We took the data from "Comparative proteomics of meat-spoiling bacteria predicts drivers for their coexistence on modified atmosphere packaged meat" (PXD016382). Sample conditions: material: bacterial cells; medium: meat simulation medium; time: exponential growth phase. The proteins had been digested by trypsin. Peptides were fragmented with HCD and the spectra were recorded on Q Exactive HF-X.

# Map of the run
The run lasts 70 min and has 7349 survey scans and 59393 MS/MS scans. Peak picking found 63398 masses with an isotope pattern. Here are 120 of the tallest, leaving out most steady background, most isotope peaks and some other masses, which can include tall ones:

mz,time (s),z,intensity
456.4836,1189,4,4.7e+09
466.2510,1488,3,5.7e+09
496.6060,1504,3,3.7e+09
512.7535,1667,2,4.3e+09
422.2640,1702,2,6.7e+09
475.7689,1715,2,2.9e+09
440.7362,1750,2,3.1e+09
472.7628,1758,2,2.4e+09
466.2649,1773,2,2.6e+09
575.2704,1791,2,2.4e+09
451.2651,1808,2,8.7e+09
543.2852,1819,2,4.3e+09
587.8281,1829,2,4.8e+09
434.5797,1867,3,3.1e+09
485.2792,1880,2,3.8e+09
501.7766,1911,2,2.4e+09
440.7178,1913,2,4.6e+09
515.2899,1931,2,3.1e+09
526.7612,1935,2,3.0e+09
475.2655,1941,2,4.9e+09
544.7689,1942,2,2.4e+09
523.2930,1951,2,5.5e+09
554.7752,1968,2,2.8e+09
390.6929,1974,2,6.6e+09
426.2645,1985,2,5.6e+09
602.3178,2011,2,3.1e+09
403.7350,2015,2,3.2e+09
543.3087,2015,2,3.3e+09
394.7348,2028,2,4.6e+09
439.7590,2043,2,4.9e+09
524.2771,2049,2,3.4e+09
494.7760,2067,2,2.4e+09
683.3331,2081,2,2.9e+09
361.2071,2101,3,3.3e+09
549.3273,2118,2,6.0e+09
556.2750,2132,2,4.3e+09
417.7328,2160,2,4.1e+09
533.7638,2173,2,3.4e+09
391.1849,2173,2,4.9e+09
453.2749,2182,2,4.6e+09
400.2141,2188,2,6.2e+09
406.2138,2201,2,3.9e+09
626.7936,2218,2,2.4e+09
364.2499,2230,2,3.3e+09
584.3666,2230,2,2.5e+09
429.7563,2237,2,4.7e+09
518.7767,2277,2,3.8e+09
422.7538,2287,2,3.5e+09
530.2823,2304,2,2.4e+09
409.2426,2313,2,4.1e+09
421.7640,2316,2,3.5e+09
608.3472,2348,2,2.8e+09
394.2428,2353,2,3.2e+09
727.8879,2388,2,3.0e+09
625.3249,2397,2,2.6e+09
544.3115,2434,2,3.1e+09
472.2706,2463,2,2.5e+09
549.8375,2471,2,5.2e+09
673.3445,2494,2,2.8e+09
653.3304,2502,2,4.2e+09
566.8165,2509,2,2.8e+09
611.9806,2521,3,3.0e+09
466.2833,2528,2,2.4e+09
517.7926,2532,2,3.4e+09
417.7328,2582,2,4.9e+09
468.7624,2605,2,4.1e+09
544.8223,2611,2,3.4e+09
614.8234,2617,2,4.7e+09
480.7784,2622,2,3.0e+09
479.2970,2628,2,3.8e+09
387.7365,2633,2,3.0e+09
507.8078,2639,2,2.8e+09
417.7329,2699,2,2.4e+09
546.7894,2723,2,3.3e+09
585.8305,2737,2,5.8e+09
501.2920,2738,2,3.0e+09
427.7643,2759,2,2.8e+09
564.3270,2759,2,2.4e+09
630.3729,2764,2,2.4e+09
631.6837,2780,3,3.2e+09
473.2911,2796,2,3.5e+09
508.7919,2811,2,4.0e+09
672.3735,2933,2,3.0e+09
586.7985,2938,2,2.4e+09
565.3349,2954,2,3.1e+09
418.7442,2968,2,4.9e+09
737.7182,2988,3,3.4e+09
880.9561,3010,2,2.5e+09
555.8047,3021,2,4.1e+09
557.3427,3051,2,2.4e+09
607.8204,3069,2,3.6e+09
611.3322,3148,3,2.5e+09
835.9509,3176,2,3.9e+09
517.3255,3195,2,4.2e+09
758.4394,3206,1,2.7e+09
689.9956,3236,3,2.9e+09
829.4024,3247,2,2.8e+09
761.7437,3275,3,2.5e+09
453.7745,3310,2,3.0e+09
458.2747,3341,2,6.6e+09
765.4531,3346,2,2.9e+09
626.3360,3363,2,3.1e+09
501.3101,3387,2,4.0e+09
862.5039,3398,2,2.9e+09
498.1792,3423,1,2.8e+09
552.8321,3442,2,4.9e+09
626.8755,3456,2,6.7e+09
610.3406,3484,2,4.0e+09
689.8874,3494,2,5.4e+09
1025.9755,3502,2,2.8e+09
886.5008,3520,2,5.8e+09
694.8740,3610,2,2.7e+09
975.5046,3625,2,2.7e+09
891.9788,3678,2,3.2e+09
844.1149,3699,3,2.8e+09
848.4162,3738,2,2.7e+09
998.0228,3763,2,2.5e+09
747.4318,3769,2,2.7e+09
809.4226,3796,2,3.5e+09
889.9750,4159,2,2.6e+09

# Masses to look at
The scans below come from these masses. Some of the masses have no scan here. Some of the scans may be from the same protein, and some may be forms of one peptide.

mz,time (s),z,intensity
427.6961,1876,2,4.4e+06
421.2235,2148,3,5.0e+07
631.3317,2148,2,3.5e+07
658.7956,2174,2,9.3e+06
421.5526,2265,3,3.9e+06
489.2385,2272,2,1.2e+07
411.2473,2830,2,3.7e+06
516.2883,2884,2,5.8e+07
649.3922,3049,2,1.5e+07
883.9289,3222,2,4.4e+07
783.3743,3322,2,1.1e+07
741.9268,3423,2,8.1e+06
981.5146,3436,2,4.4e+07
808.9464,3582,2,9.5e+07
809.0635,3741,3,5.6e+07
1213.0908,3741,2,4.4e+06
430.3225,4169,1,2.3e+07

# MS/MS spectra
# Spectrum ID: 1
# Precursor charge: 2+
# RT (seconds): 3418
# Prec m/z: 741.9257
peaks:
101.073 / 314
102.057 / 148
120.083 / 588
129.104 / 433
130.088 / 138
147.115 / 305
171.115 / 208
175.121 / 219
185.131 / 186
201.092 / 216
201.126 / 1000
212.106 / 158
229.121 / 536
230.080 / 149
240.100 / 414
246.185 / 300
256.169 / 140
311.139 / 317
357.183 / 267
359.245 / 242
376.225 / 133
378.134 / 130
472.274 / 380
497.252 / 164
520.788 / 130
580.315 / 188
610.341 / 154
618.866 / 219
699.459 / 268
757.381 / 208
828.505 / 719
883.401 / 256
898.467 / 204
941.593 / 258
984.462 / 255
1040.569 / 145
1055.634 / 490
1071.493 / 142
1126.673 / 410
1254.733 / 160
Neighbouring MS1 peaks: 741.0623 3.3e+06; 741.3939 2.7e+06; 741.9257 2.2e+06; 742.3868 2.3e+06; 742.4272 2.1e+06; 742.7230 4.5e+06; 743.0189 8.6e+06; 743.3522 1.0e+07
Putative peptide: VEQANIENILALR - very high, 99%
Annotated peaks: 101.07 = Q immonium, 102.06 = E immonium, 175.12 = y1, 185.13 = LA internal, 201.13 = a2, 229.12 = b2, 357.18 = b3, 359.25 = y3, 618.87 = y11-H2O²⁺, 699.46 = y6, 828.51 = y7, 941.59 = y8, 1055.63 = y9, 1126.67 = y10, 1254.73 = y11
Apparently also in the isolation window: LGLPYHVIM(ox)LSTGDMGFSAAK, charge 3, m/z 742.05; its peaks: 147.12 = y1, 171.12 = b2, 376.23 = y4, 580.32 = y6, 984.46 = y10, 1040.57 = b9, 1071.49 = y11

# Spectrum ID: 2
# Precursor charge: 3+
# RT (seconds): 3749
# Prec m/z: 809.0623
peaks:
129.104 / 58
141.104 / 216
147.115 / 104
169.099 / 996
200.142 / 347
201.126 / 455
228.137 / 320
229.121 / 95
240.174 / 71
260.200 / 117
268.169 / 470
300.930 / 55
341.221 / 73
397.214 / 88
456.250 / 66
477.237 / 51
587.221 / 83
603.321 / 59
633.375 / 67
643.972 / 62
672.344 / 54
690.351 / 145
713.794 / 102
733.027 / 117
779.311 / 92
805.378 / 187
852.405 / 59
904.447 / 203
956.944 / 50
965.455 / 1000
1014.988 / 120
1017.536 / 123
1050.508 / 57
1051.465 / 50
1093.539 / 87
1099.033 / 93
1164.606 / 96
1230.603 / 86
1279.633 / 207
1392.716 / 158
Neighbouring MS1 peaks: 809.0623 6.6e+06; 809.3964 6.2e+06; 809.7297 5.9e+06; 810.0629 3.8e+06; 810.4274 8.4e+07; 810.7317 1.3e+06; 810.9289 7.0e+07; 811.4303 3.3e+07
Putative peptide: DIPAVPENMDLHDVMDEMIIK - very high, 99%
Annotated peaks: 129.10 = y1-H2O, 147.12 = y1, 201.13 = a2, 229.12 = b2, 260.20 = y2, 268.17 = PAV internal, 397.21 = b4, 587.22 = PENMD internal, 633.38 = y5, 672.34 = y11²⁺, 733.03 = y19³⁺, 852.41 = y14²⁺, 956.94 = y16-NH3²⁺, 965.46 = y16²⁺, 1014.99 = y17²⁺, 1050.51 = y18²⁺, 1093.54 = y9, 1099.03 = y19²⁺, 1230.60 = y10

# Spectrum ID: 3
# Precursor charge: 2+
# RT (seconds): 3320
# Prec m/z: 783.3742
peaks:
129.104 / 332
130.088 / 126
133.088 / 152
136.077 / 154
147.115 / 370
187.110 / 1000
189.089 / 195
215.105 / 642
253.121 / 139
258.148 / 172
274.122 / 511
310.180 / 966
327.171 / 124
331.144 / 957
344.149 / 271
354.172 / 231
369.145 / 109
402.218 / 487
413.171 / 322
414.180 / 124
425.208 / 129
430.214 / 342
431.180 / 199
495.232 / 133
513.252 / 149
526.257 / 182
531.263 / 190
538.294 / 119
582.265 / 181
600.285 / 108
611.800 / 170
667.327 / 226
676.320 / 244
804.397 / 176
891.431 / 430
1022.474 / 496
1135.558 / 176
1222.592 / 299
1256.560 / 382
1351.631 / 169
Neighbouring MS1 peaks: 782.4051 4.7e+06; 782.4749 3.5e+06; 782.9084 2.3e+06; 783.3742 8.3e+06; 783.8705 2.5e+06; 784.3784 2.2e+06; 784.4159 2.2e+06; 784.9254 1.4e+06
Putative peptide: DVESLMSHELDYK - very high, 99%
Annotated peaks: 129.10 = y1-H2O, 130.09 = y1-NH3, 136.08 = Y immonium, 147.12 = y1, 187.11 = a2, 215.11 = b2, 310.18 = y2, 344.15 = b3, 413.17 = b4-H2O, 425.21 = y3, 431.18 = b4, 526.26 = b5-H2O, 538.29 = y4, 611.80 = y10²⁺, 676.32 = y11²⁺, 804.40 = y6, 891.43 = y7, 1022.47 = y8, 1135.56 = y9, 1222.59 = y10, 1256.56 = b11, 1351.63 = y11

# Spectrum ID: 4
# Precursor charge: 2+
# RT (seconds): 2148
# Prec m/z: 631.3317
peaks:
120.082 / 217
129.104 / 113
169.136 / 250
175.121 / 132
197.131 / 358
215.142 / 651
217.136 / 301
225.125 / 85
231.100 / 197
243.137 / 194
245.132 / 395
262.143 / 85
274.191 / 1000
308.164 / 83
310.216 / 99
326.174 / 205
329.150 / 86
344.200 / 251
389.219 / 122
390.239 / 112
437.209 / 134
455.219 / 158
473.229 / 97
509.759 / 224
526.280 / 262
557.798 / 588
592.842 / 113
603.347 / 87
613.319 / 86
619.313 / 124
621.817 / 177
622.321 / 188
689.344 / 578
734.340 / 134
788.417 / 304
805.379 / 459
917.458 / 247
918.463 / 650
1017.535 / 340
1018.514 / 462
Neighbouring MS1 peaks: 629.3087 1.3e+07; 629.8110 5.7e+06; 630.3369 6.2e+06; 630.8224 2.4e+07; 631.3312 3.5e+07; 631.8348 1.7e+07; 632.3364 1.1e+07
Putative peptide: FPVIADNDKDK - very high, 99%
Annotated peaks: 120.08 = F immonium, 129.10 = y1-H2O, 217.14 = a2, 245.13 = b2, 262.14 = y2, 310.22 = PVI internal, 344.20 = b3, 390.24 = y3, 557.80 = y10²⁺, 619.31 = y5, 622.32 = precursor-H2O²⁺, 734.34 = y6, 805.38 = y7, 918.46 = y8, 1017.54 = y9
Apparently also in the isolation window: ELTEVYHDVR, charge 2, m/z 630.82; its peaks: 175.12 = y1, 243.14 = b2, 274.19 = y2, 389.22 = y3, 473.23 = b4, 526.28 = y4, 689.34 = y5, 788.42 = y6, 917.46 = y7, 1018.51 = y8

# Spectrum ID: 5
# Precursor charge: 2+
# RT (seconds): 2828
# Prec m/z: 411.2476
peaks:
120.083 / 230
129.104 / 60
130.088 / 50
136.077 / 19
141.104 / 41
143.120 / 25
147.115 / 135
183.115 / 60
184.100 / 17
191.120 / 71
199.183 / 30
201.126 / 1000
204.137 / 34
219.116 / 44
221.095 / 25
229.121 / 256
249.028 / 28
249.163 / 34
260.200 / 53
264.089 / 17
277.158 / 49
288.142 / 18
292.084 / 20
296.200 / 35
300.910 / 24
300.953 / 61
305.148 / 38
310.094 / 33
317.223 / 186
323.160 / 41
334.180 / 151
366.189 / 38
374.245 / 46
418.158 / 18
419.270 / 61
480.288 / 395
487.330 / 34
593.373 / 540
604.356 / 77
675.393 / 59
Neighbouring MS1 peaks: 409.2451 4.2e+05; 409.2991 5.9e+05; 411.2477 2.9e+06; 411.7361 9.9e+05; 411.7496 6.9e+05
Putative peptide: DLIYGIK - very high, 99%
Annotated peaks: 129.10 = y1-H2O, 130.09 = y1-NH3, 136.08 = Y immonium, 147.12 = y1, 201.13 = a2, 221.10 = YG internal, 229.12 = b2, 249.16 = IY-CO internal, 260.20 = y2, 277.16 = IY internal, 317.22 = y3, 334.18 = IYG internal, 480.29 = y4, 593.37 = y5

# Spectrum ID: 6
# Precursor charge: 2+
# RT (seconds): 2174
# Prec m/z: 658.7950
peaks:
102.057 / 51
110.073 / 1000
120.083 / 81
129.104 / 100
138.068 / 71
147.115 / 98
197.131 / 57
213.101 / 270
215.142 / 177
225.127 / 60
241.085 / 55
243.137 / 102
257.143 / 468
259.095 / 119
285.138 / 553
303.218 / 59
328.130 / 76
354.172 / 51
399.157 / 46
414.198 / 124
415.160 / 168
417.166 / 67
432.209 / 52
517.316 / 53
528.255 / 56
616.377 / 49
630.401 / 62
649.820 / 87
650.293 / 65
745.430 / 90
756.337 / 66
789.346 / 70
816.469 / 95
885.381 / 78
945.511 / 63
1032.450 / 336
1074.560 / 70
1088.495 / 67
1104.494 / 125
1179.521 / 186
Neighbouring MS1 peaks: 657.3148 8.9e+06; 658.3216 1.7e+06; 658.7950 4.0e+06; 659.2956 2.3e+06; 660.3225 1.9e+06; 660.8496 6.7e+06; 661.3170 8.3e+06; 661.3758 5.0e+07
Putative peptide: HFFENNISDHG - very high, 99%
Annotated peaks: 102.06 = E immonium, 110.07 = H immonium, 120.08 = F immonium, 213.10 = y2, 257.14 = a2, 285.14 = b2, 328.13 = y3, 414.20 = b3-H2O, 415.16 = y4, 432.21 = b3, 756.34 = y7, 789.35 = b6, 885.38 = y8, 1032.45 = y9, 1104.49 = b9, 1179.52 = y10
Apparently also in the isolation window: ELEEADIVDRK, charge 2, m/z 658.85; its peaks: 147.12 = y1, 243.14 = b2, 303.22 = y2, 517.32 = y4, 630.40 = y5, 745.43 = y6, 816.47 = y7, 945.51 = y8, 1074.56 = y9

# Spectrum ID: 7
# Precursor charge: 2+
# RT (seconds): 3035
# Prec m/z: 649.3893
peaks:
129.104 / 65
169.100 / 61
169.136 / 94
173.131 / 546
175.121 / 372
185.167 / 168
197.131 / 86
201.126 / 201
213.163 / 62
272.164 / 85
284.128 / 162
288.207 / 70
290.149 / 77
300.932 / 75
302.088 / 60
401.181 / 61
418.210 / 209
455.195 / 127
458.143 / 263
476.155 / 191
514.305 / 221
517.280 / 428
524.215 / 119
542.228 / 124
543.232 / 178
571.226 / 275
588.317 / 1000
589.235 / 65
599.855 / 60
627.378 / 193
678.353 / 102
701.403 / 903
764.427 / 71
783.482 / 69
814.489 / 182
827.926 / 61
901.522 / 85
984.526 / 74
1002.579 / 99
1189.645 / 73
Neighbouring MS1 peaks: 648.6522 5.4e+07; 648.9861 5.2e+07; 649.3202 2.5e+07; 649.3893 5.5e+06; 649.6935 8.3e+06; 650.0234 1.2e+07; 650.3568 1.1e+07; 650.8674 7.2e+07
Putative peptide: VPVSAGVMPIISK - high, 90%
Annotated peaks: 169.14 = a2, 197.13 = b2, 599.86 = y12²⁺, 1002.58 = y10

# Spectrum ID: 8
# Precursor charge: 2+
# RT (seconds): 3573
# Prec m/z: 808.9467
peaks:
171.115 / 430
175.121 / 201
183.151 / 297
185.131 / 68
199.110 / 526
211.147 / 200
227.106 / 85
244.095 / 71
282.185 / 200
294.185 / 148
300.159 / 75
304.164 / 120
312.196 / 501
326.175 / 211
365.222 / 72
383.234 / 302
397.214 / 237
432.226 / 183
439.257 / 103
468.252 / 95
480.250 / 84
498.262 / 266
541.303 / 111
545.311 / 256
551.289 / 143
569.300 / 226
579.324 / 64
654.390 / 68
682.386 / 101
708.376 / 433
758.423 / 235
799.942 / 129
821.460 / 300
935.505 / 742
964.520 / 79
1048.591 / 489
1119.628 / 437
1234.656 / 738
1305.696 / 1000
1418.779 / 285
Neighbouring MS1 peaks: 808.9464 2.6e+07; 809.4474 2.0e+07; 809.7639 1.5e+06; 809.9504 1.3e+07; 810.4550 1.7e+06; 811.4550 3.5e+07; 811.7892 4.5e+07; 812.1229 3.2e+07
Putative peptide: TPIADALNLYLQER - very high, 99%
Annotated peaks: 171.12 = a2, 175.12 = y1, 183.15 = PI-CO internal, 185.13 = IA internal, 199.11 = b2, 211.15 = PI internal, 282.19 = PIA internal, 294.19 = b3-H2O, 300.16 = IAD internal, 304.16 = y2, 312.20 = b3, 365.22 = b4-H2O, 383.23 = b4, 397.21 = PIAD internal, 432.23 = y3, 468.25 = y7²⁺, 480.25 = b5-H2O, 498.26 = b5, 541.30 = a6, 545.31 = y4, 551.29 = b6-H2O, 569.30 = b6, 654.39 = a7, 682.39 = b7, 708.38 = y5, 758.42 = y13²⁺, 799.94 = precursor-H2O²⁺, 821.46 = y6, 935.51 = y7, 1048.59 = y8, 1119.63 = y9, 1234.66 = y10, 1305.70 = y11, 1418.78 = y12

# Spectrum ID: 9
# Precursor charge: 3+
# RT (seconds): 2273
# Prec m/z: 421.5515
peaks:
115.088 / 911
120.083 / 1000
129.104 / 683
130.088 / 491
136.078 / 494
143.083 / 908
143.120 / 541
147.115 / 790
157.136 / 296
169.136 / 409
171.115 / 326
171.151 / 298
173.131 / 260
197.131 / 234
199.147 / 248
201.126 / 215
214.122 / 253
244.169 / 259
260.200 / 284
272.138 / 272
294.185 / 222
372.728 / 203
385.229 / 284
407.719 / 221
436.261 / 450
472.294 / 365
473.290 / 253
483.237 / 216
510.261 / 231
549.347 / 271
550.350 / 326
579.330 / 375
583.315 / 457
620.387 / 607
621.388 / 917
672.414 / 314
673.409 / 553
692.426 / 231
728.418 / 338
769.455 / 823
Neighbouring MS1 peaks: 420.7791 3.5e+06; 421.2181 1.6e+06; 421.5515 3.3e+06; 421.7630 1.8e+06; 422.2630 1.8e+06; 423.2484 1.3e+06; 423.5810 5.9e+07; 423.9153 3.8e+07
Putative peptide: not identified

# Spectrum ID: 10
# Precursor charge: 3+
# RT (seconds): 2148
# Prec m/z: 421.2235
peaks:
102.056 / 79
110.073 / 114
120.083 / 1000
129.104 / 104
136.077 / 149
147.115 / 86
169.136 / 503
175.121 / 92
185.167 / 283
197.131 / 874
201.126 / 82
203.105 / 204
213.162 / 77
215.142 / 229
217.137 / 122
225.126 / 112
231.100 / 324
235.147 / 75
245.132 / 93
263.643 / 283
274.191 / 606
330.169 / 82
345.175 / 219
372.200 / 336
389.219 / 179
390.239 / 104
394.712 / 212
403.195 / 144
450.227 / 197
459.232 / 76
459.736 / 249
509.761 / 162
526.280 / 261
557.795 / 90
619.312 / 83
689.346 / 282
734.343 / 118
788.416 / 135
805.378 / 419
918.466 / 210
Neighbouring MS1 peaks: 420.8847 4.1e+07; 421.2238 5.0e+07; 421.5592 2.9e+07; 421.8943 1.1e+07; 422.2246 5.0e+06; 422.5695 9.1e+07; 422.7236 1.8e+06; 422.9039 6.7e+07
The same neutral mass as scan 4, in a different charge state and at about the same time. The peaks in common include scan 4's b2, y3, y5, y6, y7, y8 and y10²⁺.
Putative peptide: FPVIADNDKDK - very high, 99%
Annotated peaks: 120.08 = F immonium, 129.10 = y1-H2O, 147.12 = y1, 217.14 = a2, 245.13 = b2, 372.20 = y10³⁺, 390.24 = y3, 403.20 = y7²⁺, 459.74 = y8²⁺, 557.80 = y10²⁺, 619.31 = y5, 734.34 = y6, 805.38 = y7, 918.47 = y8
Apparently also in the isolation window: ELTEVYHDVR, charge 3, m/z 420.88; its peaks: 175.12 = y1, 274.19 = y2, 389.22 = y3, 526.28 = y4, 689.35 = y5, 788.42 = y6

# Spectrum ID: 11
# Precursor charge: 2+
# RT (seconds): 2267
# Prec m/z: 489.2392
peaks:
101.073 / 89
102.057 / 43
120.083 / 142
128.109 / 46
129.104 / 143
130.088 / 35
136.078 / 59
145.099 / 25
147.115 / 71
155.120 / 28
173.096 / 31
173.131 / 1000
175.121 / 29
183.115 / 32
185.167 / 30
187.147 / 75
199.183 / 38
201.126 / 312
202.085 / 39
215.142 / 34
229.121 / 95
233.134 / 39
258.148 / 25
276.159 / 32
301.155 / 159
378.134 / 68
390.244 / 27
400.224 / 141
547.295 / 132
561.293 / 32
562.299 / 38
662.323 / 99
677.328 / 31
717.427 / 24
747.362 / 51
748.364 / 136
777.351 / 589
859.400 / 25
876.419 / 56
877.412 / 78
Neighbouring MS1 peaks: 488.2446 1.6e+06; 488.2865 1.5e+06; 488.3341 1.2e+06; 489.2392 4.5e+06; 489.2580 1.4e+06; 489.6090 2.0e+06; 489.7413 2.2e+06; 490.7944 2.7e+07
Putative peptide: TVDDFVN(-nh3)GK - moderate, 75%
Annotated peaks: 120.08 = F immonium, 129.10 = y1-H2O, 130.09 = y1-NH3, 147.12 = y1, 173.13 = a2, 183.12 = b2-H2O, 201.13 = b2, 301.16 = y3, 378.13 = DDF internal, 400.22 = y4, 547.30 = y5, 662.32 = y6, 677.33 = b6, 777.35 = y7, 859.40 = y8-NH3, 876.42 = y8

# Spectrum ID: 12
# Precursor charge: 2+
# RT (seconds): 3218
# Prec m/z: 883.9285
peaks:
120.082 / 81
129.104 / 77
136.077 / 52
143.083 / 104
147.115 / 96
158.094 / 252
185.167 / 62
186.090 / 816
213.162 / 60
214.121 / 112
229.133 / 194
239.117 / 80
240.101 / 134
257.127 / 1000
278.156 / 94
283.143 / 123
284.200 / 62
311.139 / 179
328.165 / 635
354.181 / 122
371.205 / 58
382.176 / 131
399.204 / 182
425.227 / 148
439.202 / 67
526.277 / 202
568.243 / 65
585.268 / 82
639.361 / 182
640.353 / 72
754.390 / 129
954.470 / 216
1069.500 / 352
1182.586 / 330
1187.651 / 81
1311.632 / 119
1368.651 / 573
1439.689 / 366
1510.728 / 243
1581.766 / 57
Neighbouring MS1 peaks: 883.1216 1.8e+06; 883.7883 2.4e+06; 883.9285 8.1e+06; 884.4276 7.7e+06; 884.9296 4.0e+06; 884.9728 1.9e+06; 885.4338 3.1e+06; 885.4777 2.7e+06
Putative peptide: NAAAAGELDAEDLTFMK - very high, 99%
Annotated peaks: 120.08 = F immonium, 129.10 = y1-H2O, 143.08 = AA internal, 147.12 = y1, 158.09 = a2, 186.09 = b2, 214.12 = AAA internal, 229.13 = a3, 239.12 = b3-H2O, 240.10 = b3-NH3, 257.13 = b3, 278.16 = y2, 311.14 = b4-NH3, 328.17 = b4, 382.18 = b5-NH3, 399.20 = b5, 425.23 = y3, 439.20 = b6-NH3, 526.28 = y4, 568.24 = b7-NH3, 585.27 = b7, 639.36 = y5, 754.39 = y6, 954.47 = y8, 1069.50 = y9, 1182.59 = y10, 1311.63 = y11, 1368.65 = y12, 1439.69 = y13, 1510.73 = y14, 1581.77 = y15

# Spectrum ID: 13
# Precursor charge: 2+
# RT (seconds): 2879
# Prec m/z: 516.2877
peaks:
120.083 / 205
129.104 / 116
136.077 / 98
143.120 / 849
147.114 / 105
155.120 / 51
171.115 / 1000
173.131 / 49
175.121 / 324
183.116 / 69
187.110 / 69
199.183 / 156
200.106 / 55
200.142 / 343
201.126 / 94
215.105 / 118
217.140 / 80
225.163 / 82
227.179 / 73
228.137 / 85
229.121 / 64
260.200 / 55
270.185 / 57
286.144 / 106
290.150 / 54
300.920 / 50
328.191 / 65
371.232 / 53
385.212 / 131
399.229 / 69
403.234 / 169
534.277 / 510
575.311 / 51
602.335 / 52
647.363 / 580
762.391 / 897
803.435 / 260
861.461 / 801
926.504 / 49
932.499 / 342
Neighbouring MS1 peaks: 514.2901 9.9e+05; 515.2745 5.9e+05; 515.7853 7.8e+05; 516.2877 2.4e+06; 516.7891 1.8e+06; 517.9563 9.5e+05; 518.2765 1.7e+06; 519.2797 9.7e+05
Putative peptide: VAVDIMIDR - very high, 99%
Annotated peaks: 143.12 = a2, 171.12 = b2, 175.12 = y1, 187.11 = VD-CO internal, 201.13 = DI-CO internal, 215.11 = VD internal, 229.12 = DI internal, 270.19 = b3, 286.14 = AVD internal, 290.15 = y2, 328.19 = VDI internal, 385.21 = b4, 399.23 = AVDI internal, 403.23 = y3, 534.28 = y4, 647.36 = y5, 762.39 = y6, 861.46 = y7, 932.50 = y8

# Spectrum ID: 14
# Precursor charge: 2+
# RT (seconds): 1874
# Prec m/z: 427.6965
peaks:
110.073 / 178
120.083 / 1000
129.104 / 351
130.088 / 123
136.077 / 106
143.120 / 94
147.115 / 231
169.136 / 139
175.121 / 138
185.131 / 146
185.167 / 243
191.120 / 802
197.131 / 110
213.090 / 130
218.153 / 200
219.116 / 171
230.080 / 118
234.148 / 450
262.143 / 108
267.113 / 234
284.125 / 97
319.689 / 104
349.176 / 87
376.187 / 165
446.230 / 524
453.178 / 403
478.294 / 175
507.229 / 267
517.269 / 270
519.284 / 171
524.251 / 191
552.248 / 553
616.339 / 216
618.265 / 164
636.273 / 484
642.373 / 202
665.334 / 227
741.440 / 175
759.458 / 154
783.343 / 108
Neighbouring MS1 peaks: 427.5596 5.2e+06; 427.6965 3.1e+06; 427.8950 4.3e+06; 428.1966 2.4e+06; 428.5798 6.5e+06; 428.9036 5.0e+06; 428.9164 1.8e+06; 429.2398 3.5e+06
Putative peptide: AFEMNDK - very high, 99%
Annotated peaks: 120.08 = F immonium, 129.10 = y1-H2O, 130.09 = y1-NH3, 147.12 = y1, 191.12 = a2, 219.12 = b2, 262.14 = y2, 376.19 = y3, 507.23 = y4, 618.27 = y5-H2O, 636.27 = y5, 783.34 = y6
Apparently also in the isolation window: HEGEVIVAPDSK, charge 3, m/z 427.56; its peaks: 234.15 = y2, 267.11 = b2, 349.18 = y3, 446.23 = y4, 453.18 = b4, 517.27 = y5, 552.25 = b5, 616.34 = y6, 665.33 = b6

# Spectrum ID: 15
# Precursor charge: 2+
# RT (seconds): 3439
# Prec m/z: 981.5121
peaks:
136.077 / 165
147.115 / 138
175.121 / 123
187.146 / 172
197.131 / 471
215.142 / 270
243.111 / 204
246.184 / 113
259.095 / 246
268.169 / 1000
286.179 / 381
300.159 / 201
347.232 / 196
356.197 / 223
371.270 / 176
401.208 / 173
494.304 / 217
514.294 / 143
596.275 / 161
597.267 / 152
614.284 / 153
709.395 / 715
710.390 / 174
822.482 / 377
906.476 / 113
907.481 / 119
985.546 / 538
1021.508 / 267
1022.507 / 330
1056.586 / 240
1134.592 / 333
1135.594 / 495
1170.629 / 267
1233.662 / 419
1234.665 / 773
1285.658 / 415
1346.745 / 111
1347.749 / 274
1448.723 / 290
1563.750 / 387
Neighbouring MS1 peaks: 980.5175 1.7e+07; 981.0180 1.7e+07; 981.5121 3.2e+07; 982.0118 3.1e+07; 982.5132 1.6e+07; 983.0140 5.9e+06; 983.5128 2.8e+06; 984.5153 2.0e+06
Putative peptide: LTALDYDNAYISQFTVK - very high, 99%
Annotated peaks: 136.08 = Y immonium, 147.12 = y1, 187.15 = a2, 197.13 = b2-H2O, 215.14 = b2, 246.18 = y2, 268.17 = b3-H2O, 286.18 = b3, 300.16 = ALD internal, 347.23 = y3, 401.21 = TALD internal, 494.30 = y4, 514.29 = b5, 709.40 = y6, 822.48 = y7, 985.55 = y8, 1056.59 = y9, 1170.63 = y10, 1285.66 = y11, 1448.72 = y12, 1563.75 = y13

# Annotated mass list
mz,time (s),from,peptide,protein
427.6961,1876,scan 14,AFEMNDK,Hemolysins and related proteins containing CBS domains (A0A9Q3XSZ2)
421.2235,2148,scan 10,FPVIADNDKDK,Hemolysins and related proteins containing CBS domains (A0A9Q3XSZ2)
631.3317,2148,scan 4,FPVIADNDKDK,Hemolysins and related proteins containing CBS domains (A0A9Q3XSZ2)
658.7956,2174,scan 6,HFFENNISDHG,Methylenetetrahydrofolate reductase (A0A9Q3SWQ4)
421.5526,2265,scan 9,unknown,-
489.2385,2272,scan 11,TVDDFVN(-nh3)GK (uncertain),"Sorbitol dehydrogenase (A0A9Q3SVY3), if the peptide is right"
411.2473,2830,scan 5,DLIYGIK,Methylenetetrahydrofolate reductase (A0A9Q3SWQ4)
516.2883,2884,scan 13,VAVDIMIDR,Hemolysins and related proteins containing CBS domains (A0A9Q3XSZ2)
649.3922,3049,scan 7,VPVSAGVMPIISK,Methylenetetrahydrofolate reductase (A0A9Q3SWQ4)
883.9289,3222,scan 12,NAAAAGELDAEDLTFMK,Hemolysins and related proteins containing CBS domains (A0A9Q3XSZ2)
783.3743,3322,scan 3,DVESLMSHELDYK,Sorbitol dehydrogenase (A0A9Q3SVY3)
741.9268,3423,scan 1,VEQANIENILALR,Methylenetetrahydrofolate reductase (A0A9Q3SWQ4)
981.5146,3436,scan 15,LTALDYDNAYISQFTVK,Hemolysins and related proteins containing CBS domains (A0A9Q3XSZ2)
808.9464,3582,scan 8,TPIADALNLYLQER,Hemolysins and related proteins containing CBS domains (A0A9Q3XSZ2)
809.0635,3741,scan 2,DIPAVPENMDLHDVMDEMIIK,Hemolysins and related proteins containing CBS domains (A0A9Q3XSZ2)
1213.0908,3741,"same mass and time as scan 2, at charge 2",DIPAVPENMDLHDVMDEMIIK,Hemolysins and related proteins containing CBS domains (A0A9Q3XSZ2)
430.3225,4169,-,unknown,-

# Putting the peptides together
- Scans 1, 5, 6 and 7: 4 peptides of Methylenetetrahydrofolate reductase (KIJ12_08460, A0A9Q3SWQ4). These scans cover residues 100-112, 130-136, 201-213 and 294-304 of its 304 residues.
- Scans 2, 4, 8, 10, 12, 13, 14 and 15: 7 peptides of Hemolysins and related proteins containing CBS domains (C122C_0214, A0A9Q3XSZ2). These scans cover residues 194-210, 212-227, 237-250, 254-264, 292-312 and 417-433 of its 467 residues.